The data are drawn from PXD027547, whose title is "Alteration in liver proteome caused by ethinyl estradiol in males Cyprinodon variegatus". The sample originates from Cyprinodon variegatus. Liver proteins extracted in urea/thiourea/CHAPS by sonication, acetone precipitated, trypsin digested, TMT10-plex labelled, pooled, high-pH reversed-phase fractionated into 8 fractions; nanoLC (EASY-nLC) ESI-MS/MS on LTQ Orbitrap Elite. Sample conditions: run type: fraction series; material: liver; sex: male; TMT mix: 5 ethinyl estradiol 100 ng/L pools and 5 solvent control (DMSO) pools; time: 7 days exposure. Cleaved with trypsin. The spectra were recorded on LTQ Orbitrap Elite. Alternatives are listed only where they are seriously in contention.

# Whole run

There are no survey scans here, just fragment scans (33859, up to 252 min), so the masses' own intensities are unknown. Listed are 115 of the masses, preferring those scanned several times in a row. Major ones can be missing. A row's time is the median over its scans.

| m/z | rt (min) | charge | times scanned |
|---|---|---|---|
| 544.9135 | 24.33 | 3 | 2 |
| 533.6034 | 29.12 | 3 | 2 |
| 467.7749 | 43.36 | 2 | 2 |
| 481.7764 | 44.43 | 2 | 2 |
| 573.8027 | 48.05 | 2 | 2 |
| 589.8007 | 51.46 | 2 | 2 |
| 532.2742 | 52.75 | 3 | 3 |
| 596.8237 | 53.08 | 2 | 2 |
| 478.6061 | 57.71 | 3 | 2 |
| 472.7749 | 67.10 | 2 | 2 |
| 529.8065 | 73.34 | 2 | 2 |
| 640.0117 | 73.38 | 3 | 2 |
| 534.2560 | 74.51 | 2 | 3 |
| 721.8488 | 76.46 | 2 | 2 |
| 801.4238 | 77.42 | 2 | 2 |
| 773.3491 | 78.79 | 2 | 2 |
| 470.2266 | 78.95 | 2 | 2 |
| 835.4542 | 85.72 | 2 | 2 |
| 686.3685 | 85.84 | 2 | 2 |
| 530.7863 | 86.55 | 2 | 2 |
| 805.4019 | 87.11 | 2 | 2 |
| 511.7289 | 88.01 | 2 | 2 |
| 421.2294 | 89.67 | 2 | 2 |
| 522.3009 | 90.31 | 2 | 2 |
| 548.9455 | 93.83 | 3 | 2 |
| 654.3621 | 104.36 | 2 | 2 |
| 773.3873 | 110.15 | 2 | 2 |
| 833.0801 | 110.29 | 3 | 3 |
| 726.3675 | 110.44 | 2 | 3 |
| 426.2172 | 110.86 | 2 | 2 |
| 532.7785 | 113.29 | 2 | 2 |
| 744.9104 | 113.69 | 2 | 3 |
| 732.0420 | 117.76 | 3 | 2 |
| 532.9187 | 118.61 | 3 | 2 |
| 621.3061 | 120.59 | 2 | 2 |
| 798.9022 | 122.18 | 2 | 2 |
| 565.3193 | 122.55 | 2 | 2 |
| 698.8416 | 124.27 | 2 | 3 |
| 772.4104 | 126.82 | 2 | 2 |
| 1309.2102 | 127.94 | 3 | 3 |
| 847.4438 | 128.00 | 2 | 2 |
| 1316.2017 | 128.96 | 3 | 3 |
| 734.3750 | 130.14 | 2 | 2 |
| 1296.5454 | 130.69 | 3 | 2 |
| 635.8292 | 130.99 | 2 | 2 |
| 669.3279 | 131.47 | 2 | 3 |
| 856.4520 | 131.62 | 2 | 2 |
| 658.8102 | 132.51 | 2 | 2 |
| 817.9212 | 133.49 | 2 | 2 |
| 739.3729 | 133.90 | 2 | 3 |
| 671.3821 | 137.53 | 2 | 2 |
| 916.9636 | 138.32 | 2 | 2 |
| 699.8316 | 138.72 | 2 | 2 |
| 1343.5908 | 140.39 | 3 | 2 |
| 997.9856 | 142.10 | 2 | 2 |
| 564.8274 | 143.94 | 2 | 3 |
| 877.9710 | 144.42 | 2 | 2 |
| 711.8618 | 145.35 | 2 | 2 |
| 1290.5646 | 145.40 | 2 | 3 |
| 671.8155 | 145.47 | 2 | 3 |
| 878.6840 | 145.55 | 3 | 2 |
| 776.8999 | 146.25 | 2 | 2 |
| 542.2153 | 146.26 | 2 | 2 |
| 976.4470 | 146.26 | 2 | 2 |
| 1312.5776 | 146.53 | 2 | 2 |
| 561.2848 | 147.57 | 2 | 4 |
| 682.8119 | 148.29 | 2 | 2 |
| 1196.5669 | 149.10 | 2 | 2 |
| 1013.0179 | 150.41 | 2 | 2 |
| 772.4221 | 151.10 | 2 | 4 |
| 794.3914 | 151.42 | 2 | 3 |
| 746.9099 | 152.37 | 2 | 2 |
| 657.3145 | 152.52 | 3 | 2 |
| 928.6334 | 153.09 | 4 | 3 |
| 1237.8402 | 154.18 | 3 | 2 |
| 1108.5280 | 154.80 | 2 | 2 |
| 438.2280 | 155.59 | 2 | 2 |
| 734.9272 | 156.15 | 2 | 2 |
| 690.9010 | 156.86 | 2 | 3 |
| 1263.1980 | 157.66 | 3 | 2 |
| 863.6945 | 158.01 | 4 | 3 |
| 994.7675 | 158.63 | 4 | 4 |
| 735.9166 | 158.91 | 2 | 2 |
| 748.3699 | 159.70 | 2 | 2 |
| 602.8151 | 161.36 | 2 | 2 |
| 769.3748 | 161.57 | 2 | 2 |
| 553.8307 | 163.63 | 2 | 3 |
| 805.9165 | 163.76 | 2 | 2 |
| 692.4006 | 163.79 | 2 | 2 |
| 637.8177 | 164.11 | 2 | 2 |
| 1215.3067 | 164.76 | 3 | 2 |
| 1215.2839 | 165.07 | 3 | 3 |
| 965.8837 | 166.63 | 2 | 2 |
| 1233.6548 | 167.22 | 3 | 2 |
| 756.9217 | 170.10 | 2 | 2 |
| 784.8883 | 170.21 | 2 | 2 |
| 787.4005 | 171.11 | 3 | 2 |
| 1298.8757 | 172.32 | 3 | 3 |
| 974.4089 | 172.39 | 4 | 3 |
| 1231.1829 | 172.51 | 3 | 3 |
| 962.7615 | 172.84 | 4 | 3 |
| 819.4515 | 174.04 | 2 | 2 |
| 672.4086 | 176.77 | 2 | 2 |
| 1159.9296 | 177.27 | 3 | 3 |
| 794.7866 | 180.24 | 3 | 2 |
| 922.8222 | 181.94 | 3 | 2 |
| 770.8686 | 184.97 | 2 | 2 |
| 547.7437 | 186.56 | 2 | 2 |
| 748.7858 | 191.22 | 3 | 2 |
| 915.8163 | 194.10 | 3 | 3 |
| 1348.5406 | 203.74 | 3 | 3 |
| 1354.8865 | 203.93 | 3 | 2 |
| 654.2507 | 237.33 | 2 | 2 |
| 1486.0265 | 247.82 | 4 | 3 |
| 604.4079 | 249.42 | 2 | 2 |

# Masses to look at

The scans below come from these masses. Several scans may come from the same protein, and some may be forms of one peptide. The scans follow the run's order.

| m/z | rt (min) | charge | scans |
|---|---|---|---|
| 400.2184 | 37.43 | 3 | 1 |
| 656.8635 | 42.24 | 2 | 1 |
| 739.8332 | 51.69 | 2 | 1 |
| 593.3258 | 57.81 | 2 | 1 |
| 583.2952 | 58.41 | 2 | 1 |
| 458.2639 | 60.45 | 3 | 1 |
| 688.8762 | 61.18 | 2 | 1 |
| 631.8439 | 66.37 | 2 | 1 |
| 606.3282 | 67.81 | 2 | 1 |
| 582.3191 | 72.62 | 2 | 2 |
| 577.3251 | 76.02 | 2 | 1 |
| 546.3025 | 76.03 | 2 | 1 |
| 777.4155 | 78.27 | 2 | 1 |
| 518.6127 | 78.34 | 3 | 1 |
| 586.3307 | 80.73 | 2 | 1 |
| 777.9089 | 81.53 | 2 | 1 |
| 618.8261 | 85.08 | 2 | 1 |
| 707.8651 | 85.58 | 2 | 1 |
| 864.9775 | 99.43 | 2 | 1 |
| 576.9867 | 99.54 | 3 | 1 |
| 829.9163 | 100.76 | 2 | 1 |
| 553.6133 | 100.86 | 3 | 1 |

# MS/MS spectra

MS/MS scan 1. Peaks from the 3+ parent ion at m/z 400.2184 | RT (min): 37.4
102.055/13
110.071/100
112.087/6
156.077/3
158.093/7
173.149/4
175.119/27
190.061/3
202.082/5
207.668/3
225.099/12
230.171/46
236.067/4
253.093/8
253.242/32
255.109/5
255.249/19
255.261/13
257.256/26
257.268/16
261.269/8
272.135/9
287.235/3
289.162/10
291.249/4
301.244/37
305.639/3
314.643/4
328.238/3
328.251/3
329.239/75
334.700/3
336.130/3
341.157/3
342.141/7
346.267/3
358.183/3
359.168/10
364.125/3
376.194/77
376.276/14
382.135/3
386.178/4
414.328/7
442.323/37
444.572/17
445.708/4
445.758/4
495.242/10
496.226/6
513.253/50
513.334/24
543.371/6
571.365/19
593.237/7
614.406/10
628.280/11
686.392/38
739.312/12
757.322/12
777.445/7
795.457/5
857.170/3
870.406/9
Candidate peptides: {"[TMT6plex]-VIEDHSNR": "99%"}
Peak annotations: 102.055 imm E, 110.071 imm H, 112.087 imm R-NH3, 158.093 y1-NH3, 175.119 y1, 202.082 int. SN, 225.099 int. HS, 230.171 whole tag, 253.093 int. DH, 272.135 y2-NH3, 289.162 y2, 301.244 a1, 305.639 y5-H2O++, 314.643 y5++, 329.239 b1, 358.183 y3-H2O, 359.168 y3-NH3, 364.125 int. EDH-H2O, 376.194 y3, 382.135 int. EDH, 414.328 a2, 442.323 b2, 495.242 y4-H2O, 496.226 y4-NH3, 513.253 y4, 543.371 a3, 571.365 b3, 628.280 y5, 686.392 b4, 739.312 y6-H2O, 757.322 y6, 870.406 y7

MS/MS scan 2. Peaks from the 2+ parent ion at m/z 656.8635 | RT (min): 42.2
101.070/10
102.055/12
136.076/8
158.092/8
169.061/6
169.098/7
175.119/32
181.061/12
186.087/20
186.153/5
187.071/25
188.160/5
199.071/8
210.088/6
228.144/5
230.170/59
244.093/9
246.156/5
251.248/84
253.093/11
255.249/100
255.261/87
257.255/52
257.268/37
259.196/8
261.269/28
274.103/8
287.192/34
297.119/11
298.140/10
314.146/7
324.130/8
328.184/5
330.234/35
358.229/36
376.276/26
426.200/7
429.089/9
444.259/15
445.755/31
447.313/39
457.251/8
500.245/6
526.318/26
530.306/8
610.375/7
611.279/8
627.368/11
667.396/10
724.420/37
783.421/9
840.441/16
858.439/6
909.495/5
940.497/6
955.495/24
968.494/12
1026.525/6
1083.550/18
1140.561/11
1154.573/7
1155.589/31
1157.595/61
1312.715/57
Candidate peptides: {"[TMT6plex]-GAPAEQGQVAR": "99%"}
Peak annotations: 101.070 imm Q, 102.055 imm E, 158.092 y1-NH3, 175.119 y1, 228.144 y2-H2O, 230.170 whole tag, 246.156 y2, 259.196 a1, 287.192 b1, 298.140 int. PAE, 314.146 int. QGQ, 330.234 a2, 358.229 b2, 426.200 int. PAEQ, 526.318 b4, 530.306 y5, 611.279 int. PAEQGQ, 783.421 b6, 840.441 b7, 858.439 y8, 955.495 y9, 968.494 b8, 1026.525 y10, 1312.715 parent

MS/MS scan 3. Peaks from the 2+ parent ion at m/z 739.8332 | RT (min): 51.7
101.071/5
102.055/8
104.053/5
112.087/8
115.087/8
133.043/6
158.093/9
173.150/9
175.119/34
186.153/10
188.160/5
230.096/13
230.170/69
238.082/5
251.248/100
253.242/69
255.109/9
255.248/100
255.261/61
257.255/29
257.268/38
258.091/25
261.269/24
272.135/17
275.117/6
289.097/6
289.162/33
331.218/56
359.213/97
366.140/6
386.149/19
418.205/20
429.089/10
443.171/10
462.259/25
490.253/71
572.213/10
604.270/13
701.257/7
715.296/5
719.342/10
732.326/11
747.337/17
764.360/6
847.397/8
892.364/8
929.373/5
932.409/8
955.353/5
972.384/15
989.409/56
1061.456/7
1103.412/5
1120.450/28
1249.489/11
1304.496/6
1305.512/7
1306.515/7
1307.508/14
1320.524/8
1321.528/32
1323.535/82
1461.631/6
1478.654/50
Candidate peptides: {"[TMT6plex]-EMPC[Carbamidomethyl]QGEENR": "99%"}
Peak annotations: 101.071 imm Q, 102.055 imm E, 104.053 imm M, 112.087 imm R-NH3, 133.043 imm C(cam), 158.093 y1-NH3, 175.119 y1, 230.170 whole tag, 272.135 y2-NH3, 289.162 y2, 331.218 a1, 359.213 b1, 386.149 int. PC[Carbamidomethyl]Q, 418.205 y3, 443.171 int. PC[Carbamidomethyl]QG, 462.259 a2, 490.253 b2, 572.213 int. PC[Carbamidomethyl]QGE, 604.270 y5, 701.257 int. PC[Carbamidomethyl]QGEE, 715.296 y6-NH3, 719.342 a4, 732.326 y6, 747.337 b4, 892.364 y7, 932.409 b6, 972.384 y8-NH3, 989.409 y8, 1061.456 b7, 1120.450 y9, 1478.654 parent

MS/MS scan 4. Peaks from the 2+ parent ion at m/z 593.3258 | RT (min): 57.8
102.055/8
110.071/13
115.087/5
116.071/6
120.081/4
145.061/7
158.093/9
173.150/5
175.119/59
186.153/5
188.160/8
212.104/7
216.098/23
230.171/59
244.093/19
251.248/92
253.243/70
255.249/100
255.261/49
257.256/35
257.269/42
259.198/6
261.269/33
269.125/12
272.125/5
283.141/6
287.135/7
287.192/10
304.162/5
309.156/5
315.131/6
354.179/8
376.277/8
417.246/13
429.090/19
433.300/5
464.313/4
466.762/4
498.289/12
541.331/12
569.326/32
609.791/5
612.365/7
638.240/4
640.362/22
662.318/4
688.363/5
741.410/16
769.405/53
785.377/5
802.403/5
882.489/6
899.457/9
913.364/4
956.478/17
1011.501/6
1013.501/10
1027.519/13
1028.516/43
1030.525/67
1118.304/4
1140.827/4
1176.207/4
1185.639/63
Candidate peptides: {"[TMT6plex]-GPNAAEIER": "99%"}
Peak annotations: 102.055 imm E, 158.093 y1-NH3, 175.119 y1, 230.171 whole tag, 259.198 a1, 272.125 int. AAE, 283.141 int. PNA, 287.135 y2-NH3, 287.192 b1, 304.162 y2, 354.179 int. PNAA, 417.246 y3, 498.289 b3, 541.331 a4, 569.326 b4, 612.365 a5, 640.362 b5, 688.363 y6, 741.410 a6, 769.405 b6, 785.377 y7-NH3, 802.403 y7, 882.489 b7, 899.457 y8, 1185.639 parent

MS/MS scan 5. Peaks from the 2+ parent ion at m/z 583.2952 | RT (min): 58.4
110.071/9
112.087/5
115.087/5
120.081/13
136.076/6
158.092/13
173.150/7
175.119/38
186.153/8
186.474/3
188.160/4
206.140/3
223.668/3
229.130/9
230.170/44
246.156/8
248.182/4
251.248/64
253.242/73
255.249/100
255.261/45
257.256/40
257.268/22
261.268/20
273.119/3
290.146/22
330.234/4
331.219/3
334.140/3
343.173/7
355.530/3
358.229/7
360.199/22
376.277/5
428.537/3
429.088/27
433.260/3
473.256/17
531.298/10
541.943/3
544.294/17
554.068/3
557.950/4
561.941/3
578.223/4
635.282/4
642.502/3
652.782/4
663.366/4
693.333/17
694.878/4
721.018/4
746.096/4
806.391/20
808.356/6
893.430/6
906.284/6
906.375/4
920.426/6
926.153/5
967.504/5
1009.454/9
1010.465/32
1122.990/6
Candidate peptides: {"[TMT6plex]-QDAFDNAR": "85%"}
Peak annotations: 112.087 imm R-NH3, 120.081 imm F, 158.092 y1-NH3, 175.119 y1, 229.130 y2-NH3, 230.170 whole tag, 246.156 y2, 330.234 a1, 334.140 int. DAF, 343.173 y3-NH3, 358.229 b1, 360.199 y3, 473.256 b2, 544.294 b3, 693.333 y6, 806.391 b5, 808.356 y7, 920.426 b6

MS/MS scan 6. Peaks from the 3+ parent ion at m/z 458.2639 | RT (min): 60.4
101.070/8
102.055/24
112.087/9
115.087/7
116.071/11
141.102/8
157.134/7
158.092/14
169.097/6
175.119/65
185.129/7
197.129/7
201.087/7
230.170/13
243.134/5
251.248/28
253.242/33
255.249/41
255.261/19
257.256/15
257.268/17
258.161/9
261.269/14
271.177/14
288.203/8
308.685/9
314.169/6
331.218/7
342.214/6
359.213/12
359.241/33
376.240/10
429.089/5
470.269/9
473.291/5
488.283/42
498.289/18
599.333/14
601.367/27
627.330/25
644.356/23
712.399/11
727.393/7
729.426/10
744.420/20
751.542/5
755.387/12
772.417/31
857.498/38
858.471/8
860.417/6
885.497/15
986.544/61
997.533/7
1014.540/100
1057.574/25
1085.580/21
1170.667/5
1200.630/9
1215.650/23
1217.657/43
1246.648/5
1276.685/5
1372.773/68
Candidate peptides: {"[TMT6plex]-EREQLEALR": "99%"}
Peak annotations: 101.070 imm Q, 102.055 imm E, 112.087 imm R-NH3, 157.134 int. AL-CO, 158.092 y1-NH3, 175.119 y1, 185.129 int. AL, 201.087 int. EA, 230.170 whole tag, 243.134 int. LE, 258.161 b2++, 271.177 y2-NH3, 288.203 y2, 314.169 b3-NH3++, 331.218 a1, 342.214 y3-NH3, 359.213 b1, 359.241 y3, 470.269 y4-H2O, 488.283 y4, 498.289 b2-NH3, 601.367 y5, 627.330 b3-NH3, 644.356 b3, 712.399 y6-NH3, 729.426 y6, 744.420 a4, 755.387 b4-NH3, 772.417 b4, 857.498 a5, 858.471 y7, 885.497 b5, 986.544 a6, 1014.540 b6, 1085.580 b7, 1372.773 parent

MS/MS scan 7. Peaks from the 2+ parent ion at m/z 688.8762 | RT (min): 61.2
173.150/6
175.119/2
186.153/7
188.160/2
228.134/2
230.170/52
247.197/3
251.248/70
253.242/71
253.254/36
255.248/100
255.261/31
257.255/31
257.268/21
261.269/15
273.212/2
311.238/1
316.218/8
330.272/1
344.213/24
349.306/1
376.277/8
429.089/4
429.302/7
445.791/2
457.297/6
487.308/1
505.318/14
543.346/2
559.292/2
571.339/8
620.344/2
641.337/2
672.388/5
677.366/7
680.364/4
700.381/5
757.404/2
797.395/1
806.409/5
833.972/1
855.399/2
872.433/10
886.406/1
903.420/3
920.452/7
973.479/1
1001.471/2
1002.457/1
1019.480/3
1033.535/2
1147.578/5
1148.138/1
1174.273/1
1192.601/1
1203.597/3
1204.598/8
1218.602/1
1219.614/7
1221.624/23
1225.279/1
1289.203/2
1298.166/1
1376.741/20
Candidate peptides: {"[TMT6plex]-NLNEGDEK[TMT6plex]": "99%"}
Peak annotations: 230.170 whole tag, 316.218 a1, 344.213 b1, 376.277 y1, 429.302 a2, 457.297 b2, 487.308 y2-H2O, 505.318 y2, 543.346 a3, 571.339 b3, 620.344 y3, 672.388 a4, 677.366 y4, 680.364 parent-NH3++, 700.381 b4, 757.404 b5, 806.409 y5, 855.399 b6-NH3, 872.433 b6, 903.420 y6-NH3, 920.452 y6, 973.479 a7, 1001.471 b7, 1033.535 y7, 1376.741 parent

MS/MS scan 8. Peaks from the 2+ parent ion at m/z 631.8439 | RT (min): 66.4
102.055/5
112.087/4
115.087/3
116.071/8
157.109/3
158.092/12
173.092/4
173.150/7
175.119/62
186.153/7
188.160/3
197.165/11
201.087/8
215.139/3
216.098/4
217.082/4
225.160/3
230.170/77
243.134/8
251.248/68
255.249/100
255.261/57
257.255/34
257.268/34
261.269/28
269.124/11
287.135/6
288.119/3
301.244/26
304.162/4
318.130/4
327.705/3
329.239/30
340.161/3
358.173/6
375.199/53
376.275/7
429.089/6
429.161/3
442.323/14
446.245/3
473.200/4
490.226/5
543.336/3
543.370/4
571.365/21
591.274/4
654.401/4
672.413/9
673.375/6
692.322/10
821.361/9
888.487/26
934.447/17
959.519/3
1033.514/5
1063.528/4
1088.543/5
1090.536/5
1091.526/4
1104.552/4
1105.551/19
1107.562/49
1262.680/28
Candidate peptides: {"[TMT6plex]-VIETTDAER": "99%"}
Peak annotations: 102.055 imm E, 112.087 imm R-NH3, 157.109 y1-H2O, 158.092 y1-NH3, 175.119 y1, 230.170 whole tag, 287.135 y2-NH3, 288.119 int. TDA, 301.244 a1, 304.162 y2, 318.130 int. TTD, 329.239 b1, 358.173 y3-NH3, 375.199 y3, 442.323 b2, 473.200 y4-NH3, 490.226 y4, 543.370 a3, 571.365 b3, 591.274 y5, 654.401 b4-H2O, 672.413 b4, 692.322 y6, 821.361 y7, 888.487 b6, 934.447 y8, 959.519 b7, 1262.680 parent

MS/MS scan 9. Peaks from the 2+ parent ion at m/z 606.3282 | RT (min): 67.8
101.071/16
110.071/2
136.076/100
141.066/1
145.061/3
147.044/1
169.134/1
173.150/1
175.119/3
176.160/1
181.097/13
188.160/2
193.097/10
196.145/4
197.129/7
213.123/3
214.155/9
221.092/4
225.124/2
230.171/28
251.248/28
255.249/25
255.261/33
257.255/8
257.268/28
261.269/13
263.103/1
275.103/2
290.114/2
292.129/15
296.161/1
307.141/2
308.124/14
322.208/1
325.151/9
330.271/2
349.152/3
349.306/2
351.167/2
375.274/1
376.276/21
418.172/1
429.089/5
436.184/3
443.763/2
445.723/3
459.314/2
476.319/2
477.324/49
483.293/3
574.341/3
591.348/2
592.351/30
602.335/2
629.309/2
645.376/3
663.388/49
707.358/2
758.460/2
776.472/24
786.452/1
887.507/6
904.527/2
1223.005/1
Candidate peptides: {"SGYQLADTK[TMT6plex]": "99%"}
Peak annotations: 101.071 imm Q, 136.076 imm Y, 145.061 b2, 193.097 int. GY-CO, 221.092 int. GY, 230.171 whole tag, 290.114 b3-H2O, 292.129 int. YQ, 308.124 b3, 349.152 int. GYQ, 376.276 y1, 418.172 b4-H2O, 436.184 b4, 443.763 y6-H2O++, 459.314 y2-H2O, 477.324 y2, 574.341 y3-H2O, 592.351 y3, 645.376 y4-H2O, 663.388 y4, 758.460 y5-H2O, 776.472 y5, 887.507 y6-NH3, 904.527 y6

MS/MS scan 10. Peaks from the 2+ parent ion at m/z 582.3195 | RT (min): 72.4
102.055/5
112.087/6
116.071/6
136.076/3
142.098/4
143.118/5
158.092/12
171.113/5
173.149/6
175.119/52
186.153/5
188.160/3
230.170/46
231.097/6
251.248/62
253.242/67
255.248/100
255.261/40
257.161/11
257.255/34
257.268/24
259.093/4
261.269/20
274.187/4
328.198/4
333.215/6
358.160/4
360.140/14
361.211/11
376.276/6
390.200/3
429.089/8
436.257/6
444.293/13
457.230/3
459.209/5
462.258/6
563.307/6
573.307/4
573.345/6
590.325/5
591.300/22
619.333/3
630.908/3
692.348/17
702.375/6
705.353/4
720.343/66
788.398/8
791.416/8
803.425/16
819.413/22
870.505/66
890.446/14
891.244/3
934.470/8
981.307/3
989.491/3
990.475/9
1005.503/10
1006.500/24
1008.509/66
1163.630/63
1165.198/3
Candidate peptides: {"[TMT6plex]-MTEEVAVR": "99%"}
Peak annotations: 102.055 imm E, 112.087 imm R-NH3, 158.092 y1-NH3, 175.119 y1, 230.170 whole tag, 257.161 y2-NH3, 274.187 y2, 328.198 y3-NH3, 333.215 a1, 358.160 int. EEV, 360.140 int. TEE, 361.211 b1, 444.293 y4, 459.209 int. TEEV, 462.258 b2, 563.307 a3, 573.307 parent-H2O++, 591.300 b3, 692.348 a4, 702.375 y6, 720.343 b4, 791.416 a5, 803.425 y7, 819.413 b5, 890.446 b6, 1163.630 parent

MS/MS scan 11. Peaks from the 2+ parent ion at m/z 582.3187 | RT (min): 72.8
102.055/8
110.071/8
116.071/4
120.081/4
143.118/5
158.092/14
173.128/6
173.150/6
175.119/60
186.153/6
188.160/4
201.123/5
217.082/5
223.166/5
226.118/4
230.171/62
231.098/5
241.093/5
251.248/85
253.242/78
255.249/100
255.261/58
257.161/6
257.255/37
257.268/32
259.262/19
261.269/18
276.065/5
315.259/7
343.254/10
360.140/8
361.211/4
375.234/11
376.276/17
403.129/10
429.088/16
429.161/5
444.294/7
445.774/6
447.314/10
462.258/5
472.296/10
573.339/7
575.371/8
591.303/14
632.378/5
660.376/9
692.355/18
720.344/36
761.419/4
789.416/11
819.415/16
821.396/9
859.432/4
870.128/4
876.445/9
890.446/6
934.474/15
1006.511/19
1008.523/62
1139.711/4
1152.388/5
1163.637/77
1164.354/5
Same precursor as scan 10 and at about the same time. Shared peaks include scan 10's b1, b2, b3, b4, b5, b6, y1 and y4.
Candidate peptides: {"[TMT6plex]-MTEEVAVR": "99%"}
Peak annotations: 102.055 imm E, 158.092 y1-NH3, 175.119 y1, 230.171 whole tag, 257.161 y2-NH3, 361.211 b1, 444.294 y4, 462.258 b2, 573.339 y5, 591.303 b3, 692.355 a4, 720.344 b4, 819.415 b5, 890.446 b6, 1163.637 parent

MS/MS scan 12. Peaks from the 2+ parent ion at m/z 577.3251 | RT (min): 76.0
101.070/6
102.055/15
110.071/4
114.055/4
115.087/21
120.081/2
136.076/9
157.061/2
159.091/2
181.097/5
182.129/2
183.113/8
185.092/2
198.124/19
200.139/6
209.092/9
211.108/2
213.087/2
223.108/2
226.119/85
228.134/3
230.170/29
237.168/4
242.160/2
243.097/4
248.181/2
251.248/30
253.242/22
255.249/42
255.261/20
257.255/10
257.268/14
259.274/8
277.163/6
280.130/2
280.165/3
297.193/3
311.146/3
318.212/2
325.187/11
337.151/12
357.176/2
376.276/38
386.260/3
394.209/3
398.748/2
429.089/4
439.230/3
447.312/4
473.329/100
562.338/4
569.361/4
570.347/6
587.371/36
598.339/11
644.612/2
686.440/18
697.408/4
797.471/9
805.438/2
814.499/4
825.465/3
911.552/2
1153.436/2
Candidate peptides: {"[Acetyl]-AEPQVNPK[TMT6plex]": "99%"}
Peak annotations: 101.070 imm Q, 102.055 imm E, 114.055 b1, 230.170 whole tag, 243.097 b2, 325.187 int. PQV, 376.276 y1, 439.230 int. PQVN, 473.329 y2, 569.361 y3-H2O, 570.347 y3-NH3, 587.371 y3, 686.440 y4, 797.471 y5-NH3, 814.499 y5, 911.552 y6

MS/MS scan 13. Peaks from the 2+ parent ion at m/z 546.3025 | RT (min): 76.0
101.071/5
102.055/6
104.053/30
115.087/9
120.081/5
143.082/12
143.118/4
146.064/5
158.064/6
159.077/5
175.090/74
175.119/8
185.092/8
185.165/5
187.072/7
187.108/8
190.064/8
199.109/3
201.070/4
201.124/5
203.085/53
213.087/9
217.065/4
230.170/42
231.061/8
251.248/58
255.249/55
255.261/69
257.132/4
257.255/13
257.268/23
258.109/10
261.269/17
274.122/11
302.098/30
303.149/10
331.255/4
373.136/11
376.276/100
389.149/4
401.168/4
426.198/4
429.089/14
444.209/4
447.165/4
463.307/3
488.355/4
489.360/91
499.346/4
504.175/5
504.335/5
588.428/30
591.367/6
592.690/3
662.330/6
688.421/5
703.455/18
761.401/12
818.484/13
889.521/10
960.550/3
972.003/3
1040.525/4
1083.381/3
Candidate peptides: {"MAADDVIK[TMT6plex]": "99%"}
Peak annotations: 104.053 imm M, 115.087 int. AA-CO, 143.082 int. AA, 159.077 int. AD-CO, 175.090 a2, 187.072 int. AD, 203.085 b2, 230.170 whole tag, 231.061 int. DD, 258.109 int. AAD, 274.122 b3, 302.098 int. ADD, 373.136 int. AADD, 376.276 y1, 389.149 b4, 401.168 int. ADDV, 489.360 y2, 504.175 b5, 588.428 y3, 703.455 y4, 818.484 y5, 889.521 y6, 960.550 y7

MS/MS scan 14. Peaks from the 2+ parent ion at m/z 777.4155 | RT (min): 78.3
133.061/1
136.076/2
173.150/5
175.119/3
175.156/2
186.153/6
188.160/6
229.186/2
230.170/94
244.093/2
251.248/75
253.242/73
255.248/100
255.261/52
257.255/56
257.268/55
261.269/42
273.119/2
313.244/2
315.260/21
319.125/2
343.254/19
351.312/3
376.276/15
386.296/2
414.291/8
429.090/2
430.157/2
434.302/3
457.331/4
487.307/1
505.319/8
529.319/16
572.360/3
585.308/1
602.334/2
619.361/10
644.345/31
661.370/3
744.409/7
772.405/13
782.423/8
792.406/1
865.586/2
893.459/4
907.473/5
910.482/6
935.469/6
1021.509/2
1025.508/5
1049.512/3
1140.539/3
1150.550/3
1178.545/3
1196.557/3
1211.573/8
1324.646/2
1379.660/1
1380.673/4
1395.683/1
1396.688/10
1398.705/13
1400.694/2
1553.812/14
Candidate peptides: {"[TMT6plex]-IADDQYNEK[TMT6plex]": "99%"}
Peak annotations: 136.076 imm Y, 230.170 whole tag, 315.260 a1, 343.254 b1, 376.276 y1, 386.296 a2, 414.291 b2, 430.157 int. ADDQ, 487.307 y2-H2O, 505.319 y2, 529.319 b3, 602.334 y3-NH3, 619.361 y3, 644.345 b4, 744.409 a5, 772.405 b5, 782.423 y4, 893.459 y5-NH3, 907.473 a6, 910.482 y5, 935.469 b6, 1021.509 a7, 1025.508 y6, 1049.512 b7, 1140.539 y7, 1178.545 b8, 1211.573 y8, 1553.812 parent

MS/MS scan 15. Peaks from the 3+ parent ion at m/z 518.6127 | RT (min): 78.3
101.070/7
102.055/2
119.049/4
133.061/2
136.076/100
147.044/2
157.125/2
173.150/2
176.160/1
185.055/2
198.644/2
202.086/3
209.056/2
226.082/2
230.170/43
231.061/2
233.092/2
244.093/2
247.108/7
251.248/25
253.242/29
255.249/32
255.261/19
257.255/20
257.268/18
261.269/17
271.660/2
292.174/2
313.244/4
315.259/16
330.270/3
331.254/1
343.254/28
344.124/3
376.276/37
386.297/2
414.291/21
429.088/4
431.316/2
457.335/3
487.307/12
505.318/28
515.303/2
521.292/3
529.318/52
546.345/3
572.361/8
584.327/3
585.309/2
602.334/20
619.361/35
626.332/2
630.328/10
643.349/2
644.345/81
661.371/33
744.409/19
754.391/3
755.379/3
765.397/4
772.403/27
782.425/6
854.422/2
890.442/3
Same neutral mass as scan 14, in a different charge state and at about the same time. Shared peaks include scan 14's b2, b3, b4, b5, y1, y2, y3 and y4.
Candidate peptides: {"[TMT6plex]-IADDQYNEK[TMT6plex]": "99%"}
Peak annotations: 101.070 imm Q, 102.055 imm E, 136.076 imm Y, 230.170 whole tag, 231.061 int. DD, 244.093 int. DQ, 315.259 a1, 343.254 b1, 376.276 y1, 386.297 a2, 414.291 b2, 487.307 y2-H2O, 505.318 y2, 529.318 b3, 602.334 y3-NH3, 619.361 y3, 626.332 b4-H2O, 644.345 b4, 744.409 a5, 754.391 b5-H2O, 755.379 b5-NH3, 765.397 y4-NH3, 772.403 b5, 782.425 y4

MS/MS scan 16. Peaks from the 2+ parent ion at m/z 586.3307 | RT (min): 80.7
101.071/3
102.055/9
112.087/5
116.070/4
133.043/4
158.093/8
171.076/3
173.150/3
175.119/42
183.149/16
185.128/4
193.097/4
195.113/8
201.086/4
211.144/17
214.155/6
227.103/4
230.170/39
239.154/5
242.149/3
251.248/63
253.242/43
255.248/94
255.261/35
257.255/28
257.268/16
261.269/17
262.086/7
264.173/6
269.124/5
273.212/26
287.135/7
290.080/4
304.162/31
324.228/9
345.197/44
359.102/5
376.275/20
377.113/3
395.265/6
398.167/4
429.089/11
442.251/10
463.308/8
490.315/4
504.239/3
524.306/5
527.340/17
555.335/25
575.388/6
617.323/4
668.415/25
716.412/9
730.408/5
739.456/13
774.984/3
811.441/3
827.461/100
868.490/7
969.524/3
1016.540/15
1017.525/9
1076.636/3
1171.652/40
Candidate peptides: {"[TMT6plex]-DPILAEER": "99%"}
Peak annotations: 102.055 imm E, 112.087 imm R-NH3, 158.093 y1-NH3, 175.119 y1, 230.170 whole tag, 287.135 y2-NH3, 304.162 y2, 324.228 int. PIL, 345.197 b1, 395.265 int. PILA, 442.251 b2, 504.239 y4, 524.306 int. PILAE, 527.340 a3, 555.335 b3, 617.323 y5, 668.415 b4, 730.408 y6, 739.456 b5, 827.461 y7, 868.490 b6, 1171.652 parent

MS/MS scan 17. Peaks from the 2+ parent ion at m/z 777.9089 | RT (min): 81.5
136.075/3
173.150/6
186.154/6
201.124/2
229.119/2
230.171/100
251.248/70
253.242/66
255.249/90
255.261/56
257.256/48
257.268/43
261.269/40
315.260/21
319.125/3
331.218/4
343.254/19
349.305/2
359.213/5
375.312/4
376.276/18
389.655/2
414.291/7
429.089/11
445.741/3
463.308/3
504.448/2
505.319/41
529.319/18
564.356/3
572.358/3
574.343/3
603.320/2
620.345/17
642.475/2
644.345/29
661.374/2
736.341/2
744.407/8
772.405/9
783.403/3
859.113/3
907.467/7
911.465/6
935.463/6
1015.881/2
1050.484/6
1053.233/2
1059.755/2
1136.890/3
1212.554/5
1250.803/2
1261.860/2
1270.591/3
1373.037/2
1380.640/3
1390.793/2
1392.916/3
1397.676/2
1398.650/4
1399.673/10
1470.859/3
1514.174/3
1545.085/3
Relative to scan 14, the neutral mass is about 0.99 Da heavier. Recurring here: scan 14's b1, b2, b3, b4, b5, b6, y1 and y2. Moved by the same mass: scan 14's b7 to 1050.484, y3 to 620.345, y4 to 783.403, y5 to 911.465, y8 to 1212.554.
Candidate peptides: {"[TMT6plex]-IADDQYN[Deamidated]EK[TMT6plex]": "99%"}
Peak annotations: 136.075 imm Y, 230.171 whole tag, 315.260 a1, 343.254 b1, 376.276 y1, 414.291 b2, 505.319 y2, 529.319 b3, 603.320 y3-NH3, 620.345 y3, 644.345 b4, 744.407 a5, 772.405 b5, 783.403 y4, 907.467 a6, 911.465 y5, 935.463 b6, 1050.484 b7, 1212.554 y8

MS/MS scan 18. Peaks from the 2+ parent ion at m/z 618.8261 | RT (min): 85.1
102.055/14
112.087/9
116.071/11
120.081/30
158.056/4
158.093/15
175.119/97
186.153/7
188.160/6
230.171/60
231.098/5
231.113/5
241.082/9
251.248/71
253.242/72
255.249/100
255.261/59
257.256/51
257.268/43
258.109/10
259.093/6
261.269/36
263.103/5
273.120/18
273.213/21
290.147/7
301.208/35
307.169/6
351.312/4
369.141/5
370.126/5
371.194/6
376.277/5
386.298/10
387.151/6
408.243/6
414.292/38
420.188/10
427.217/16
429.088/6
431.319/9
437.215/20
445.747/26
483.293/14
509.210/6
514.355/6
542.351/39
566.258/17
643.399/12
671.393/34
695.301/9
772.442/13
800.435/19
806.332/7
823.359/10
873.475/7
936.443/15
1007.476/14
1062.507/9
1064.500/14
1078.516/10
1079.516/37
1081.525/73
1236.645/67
Candidate peptides: {"[TMT6plex]-ALQEEFDR": "99%"}
Peak annotations: 102.055 imm E, 112.087 imm R-NH3, 120.081 imm F, 158.093 y1-NH3, 175.119 y1, 230.171 whole tag, 273.120 y2-NH3, 273.213 a1, 290.147 y2, 301.208 b1, 369.141 int. QEE-H2O, 371.194 int. LQE, 386.298 a2, 387.151 int. QEE, 414.292 b2, 420.188 y3-NH3, 437.215 y3, 514.355 a3, 542.351 b3, 566.258 y4, 643.399 a4, 671.393 b4, 695.301 y5, 772.442 a5, 800.435 b5, 806.332 y6-NH3, 823.359 y6, 936.443 y7, 1236.645 parent

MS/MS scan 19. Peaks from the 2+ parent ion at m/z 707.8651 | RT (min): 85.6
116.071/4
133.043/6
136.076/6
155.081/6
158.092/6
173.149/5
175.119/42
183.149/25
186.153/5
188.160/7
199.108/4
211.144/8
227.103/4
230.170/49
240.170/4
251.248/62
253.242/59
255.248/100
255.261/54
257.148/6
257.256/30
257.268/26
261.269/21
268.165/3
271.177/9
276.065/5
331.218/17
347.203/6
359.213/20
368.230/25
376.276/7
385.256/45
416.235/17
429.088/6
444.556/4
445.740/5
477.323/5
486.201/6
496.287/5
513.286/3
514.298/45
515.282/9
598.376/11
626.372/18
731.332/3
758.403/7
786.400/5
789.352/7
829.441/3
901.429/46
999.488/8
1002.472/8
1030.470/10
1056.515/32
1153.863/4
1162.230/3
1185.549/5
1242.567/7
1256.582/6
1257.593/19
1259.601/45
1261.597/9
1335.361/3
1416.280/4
Candidate peptides: {"[TMT6plex]-EGPLC[Carbamidomethyl]DEPIR": "99%"}
Peak annotations: 133.043 imm C(cam), 158.092 y1-NH3, 175.119 y1, 230.170 whole tag, 268.165 int. GPL, 271.177 y2-NH3, 331.218 a1, 359.213 b1, 368.230 y3-NH3, 385.256 y3, 416.235 b2, 486.201 int. PLC[Carbamidomethyl]D, 496.287 y4-H2O, 513.286 b3, 514.298 y4, 598.376 a4, 626.372 b4, 758.403 a5, 786.400 b5, 789.352 y6, 901.429 b6, 999.488 y8, 1002.472 a7, 1030.470 b7, 1056.515 y9

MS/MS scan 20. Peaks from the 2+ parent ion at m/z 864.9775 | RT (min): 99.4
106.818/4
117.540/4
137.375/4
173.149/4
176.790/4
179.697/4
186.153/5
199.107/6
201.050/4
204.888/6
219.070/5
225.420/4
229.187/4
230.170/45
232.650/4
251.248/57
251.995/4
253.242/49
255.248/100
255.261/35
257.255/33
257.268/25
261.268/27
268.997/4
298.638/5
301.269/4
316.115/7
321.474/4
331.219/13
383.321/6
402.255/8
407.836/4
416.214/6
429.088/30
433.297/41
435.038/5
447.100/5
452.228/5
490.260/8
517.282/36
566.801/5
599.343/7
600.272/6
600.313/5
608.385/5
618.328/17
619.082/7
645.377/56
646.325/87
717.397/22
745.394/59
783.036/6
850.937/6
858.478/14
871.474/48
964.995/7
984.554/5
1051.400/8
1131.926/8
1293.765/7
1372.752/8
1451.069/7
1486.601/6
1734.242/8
Candidate peptides: {"[TMT6plex]-TADEVLPEPDGK[TMT6plex]": "99%"}
Peak annotations: 230.170 whole tag, 316.115 int. ADE, 331.219 b1, 402.255 b2, 433.297 y2, 517.282 b3, 618.328 a4, 645.377 y4, 646.325 b4, 717.397 a5, 745.394 b5, 858.478 b6, 871.474 y6, 984.554 y7

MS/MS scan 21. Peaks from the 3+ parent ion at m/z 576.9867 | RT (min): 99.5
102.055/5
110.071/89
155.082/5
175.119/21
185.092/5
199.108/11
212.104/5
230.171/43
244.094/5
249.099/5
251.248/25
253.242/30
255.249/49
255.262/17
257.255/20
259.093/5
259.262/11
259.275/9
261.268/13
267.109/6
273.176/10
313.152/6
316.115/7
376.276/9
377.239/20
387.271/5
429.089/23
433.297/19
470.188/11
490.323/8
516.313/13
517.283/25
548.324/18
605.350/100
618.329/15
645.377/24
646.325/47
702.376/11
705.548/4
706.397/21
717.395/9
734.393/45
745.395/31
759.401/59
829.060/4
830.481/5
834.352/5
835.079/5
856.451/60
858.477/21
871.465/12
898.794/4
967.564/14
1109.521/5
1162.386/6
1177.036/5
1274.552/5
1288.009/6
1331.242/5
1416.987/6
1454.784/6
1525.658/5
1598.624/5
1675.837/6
Same neutral mass as scan 20, in a different charge state and at about the same time. The peaks in common include that scan's b3, b4, b5, b6, y2, y4 and y6.
Candidate peptides: {"[TMT6plex]-TADEVLPEPDGK[TMT6plex]": "99%"}
Peak annotations: 102.055 imm E, 230.171 whole tag, 376.276 y1, 433.297 y2, 517.283 b3, 548.324 y3, 618.329 a4, 645.377 y4, 646.325 b4, 717.395 a5, 745.395 b5, 830.481 a6, 858.477 b6, 871.465 y6
Probably mixed in: [TMT6plex]-FLDEHPGGEEVLR, charge 3, m/z 576.30; its peaks: 175.119 y1, 387.271 y3, 490.323 b2, 516.313 y4, 605.350 b3, 702.376 y6, 734.393 b4, 759.401 y7, 856.451 y8

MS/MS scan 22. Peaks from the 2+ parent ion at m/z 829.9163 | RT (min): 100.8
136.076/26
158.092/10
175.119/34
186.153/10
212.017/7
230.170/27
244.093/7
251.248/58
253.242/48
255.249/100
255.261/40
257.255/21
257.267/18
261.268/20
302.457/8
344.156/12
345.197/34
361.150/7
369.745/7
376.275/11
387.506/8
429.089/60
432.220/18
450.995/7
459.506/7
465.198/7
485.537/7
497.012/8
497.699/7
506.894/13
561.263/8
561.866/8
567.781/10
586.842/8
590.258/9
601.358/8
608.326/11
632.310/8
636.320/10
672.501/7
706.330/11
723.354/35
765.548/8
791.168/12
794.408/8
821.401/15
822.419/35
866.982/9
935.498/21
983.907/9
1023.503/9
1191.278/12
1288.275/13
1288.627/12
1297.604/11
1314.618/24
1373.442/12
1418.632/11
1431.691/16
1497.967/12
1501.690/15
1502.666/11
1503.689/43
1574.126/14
Candidate peptides: {"[TMT6plex]-DQYSVIYEAGER": "99%"}
Peak annotations: 136.076 imm Y, 158.092 y1-NH3, 175.119 y1, 230.170 whole tag, 344.156 y3-NH3, 345.197 b1, 432.220 y4, 561.263 y5, 608.326 a3, 636.320 b3, 706.330 b4-NH3, 723.354 b4, 821.401 parent-NH3++, 822.419 b5, 935.498 b6, 1023.503 y9, 1297.604 y11-NH3

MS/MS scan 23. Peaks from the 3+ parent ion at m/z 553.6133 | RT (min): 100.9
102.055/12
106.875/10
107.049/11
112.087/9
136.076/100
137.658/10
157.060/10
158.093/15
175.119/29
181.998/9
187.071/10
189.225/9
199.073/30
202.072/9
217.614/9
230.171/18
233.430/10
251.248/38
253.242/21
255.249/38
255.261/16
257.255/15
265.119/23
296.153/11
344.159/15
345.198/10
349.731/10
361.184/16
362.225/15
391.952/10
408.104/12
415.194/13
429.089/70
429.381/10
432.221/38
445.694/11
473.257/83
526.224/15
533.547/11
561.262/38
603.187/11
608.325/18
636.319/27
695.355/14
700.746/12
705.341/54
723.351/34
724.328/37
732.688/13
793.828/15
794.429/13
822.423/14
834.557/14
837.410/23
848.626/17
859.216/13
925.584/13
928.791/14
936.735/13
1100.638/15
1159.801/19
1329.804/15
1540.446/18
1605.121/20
The same neutral mass as scan 22, in a different charge state and at about the same time. Recurring here: scan 22's b1, b3, b4, b5, y1, y4 and y5.
Candidate peptides: {"[TMT6plex]-DQYSVIYEAGER": "99%"}
Peak annotations: 102.055 imm E, 112.087 imm R-NH3, 136.076 imm Y, 158.093 y1-NH3, 175.119 y1, 187.071 int. GE, 230.171 whole tag, 344.159 y3-NH3, 345.198 b1, 361.184 y3, 415.194 y4-NH3, 432.221 y4, 473.257 b2, 561.262 y5, 608.325 a3, 636.319 b3, 695.355 a4, 705.341 b4-H2O, 723.351 b4, 724.328 y6, 794.429 a5, 822.423 b5, 837.410 y7

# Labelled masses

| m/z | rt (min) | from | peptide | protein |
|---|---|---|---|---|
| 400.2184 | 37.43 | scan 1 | [TMT6plex]-VIEDHSNR | Endoplasmin (A0A3Q2FP25) |
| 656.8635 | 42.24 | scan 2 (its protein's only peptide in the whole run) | [TMT6plex]-GAPAEQGQVAR | gamma-butyrobetaine dioxygenase (A0A3Q2EHP4) (rests on one peptide) |
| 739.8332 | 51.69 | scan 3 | [TMT6plex]-EMPC[Carbamidomethyl]QGEENR | Starch-binding domain-containing protein 1 (A0A3Q2DRS7) |
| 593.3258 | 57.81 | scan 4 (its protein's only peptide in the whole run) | [TMT6plex]-GPNAAEIER | 2-oxoglutarate and iron dependent oxygenase domain containing 3 (A0A3Q2E0Q1) (rests on one peptide) |
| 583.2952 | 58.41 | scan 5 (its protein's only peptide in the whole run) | [TMT6plex]-QDAFDNAR | Spartin (A0A3Q2GHY7) (rests on one peptide) |
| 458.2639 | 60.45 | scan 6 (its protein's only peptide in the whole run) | [TMT6plex]-EREQLEALR | ATPase inhibitor, mitochondrial (A0A3Q2D9N0) (rests on one peptide) |
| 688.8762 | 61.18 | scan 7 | [TMT6plex]-NLNEGDEK[TMT6plex] | Starch-binding domain-containing protein 1 (A0A3Q2DRS7) |
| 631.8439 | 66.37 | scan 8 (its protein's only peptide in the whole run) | [TMT6plex]-VIETTDAER | Phosphoacetylglucosamine mutase (A0A3Q2CJQ5) (rests on one peptide) |
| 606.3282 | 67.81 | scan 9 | SGYQLADTK[TMT6plex] | Endoplasmin (A0A3Q2FP25) |
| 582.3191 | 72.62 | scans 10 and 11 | [TMT6plex]-MTEEVAVR | AFMID |
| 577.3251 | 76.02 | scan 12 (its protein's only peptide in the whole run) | [Acetyl]-AEPQVNPK[TMT6plex] | NHP2-like protein 1 (A0A3Q2GND0) (rests on one peptide) |
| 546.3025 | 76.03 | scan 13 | MAADDVIK[TMT6plex] | AFMID |
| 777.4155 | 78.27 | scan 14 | [TMT6plex]-IADDQYNEK[TMT6plex] | Endoplasmin (A0A3Q2FP25) |
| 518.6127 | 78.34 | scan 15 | [TMT6plex]-IADDQYNEK[TMT6plex] | Endoplasmin (A0A3Q2FP25) |
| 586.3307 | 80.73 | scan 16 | [TMT6plex]-DPILAEER | EIF3B |
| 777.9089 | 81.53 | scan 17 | [TMT6plex]-IADDQYN[Deamidated]EK[TMT6plex] | Endoplasmin (A0A3Q2FP25) |
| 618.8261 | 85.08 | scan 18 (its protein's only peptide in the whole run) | [TMT6plex]-ALQEEFDR | Leucine rich repeat containing 59 (A0A3Q2CZL8) (rests on one peptide) |
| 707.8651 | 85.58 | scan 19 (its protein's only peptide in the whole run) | [TMT6plex]-EGPLC[Carbamidomethyl]DEPIR | 116 kDa U5 small nuclear ribonucleoprotein component (A0A3Q2CWU7) (rests on one peptide) |
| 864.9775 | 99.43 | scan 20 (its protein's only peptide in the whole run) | [TMT6plex]-TADEVLPEPDGK[TMT6plex] | ATPase family AAA domain containing 3A (A0A3Q2EJQ0) (rests on one peptide) |
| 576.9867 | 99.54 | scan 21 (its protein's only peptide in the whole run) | [TMT6plex]-TADEVLPEPDGK[TMT6plex] | ATPase family AAA domain containing 3A (A0A3Q2EJQ0) (rests on one peptide) |
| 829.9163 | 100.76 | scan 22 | [TMT6plex]-DQYSVIYEAGER | EIF3B |
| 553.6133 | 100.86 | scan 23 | [TMT6plex]-DQYSVIYEAGER | EIF3B |

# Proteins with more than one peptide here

- Scans 1, 9, 14, 15 and 17: 3 peptides of Endoplasmin (A0A3Q2FP25). These scans cover residues 477-485, 498-505 and 727-735 of its 796 residues.
- Scans 3 and 7: 2 peptides of Starch-binding domain-containing protein 1 (A0A3Q2DRS7). These scans cover residues 73-82 and 97-104 of its 335 residues.
- Scans 10, 11 and 13: 2 peptides of Kynurenine formamidase (AFMID, A0A3Q2DD51). These scans cover residues 25-32 and 202-209 of its 293 residues.
- Scans 16, 22 and 23: 2 peptides of Eukaryotic translation initiation factor 3 subunit B (EIF3B, A0A3Q2FXZ0). These scans cover residues 171-182 and 192-199 of its 680 residues.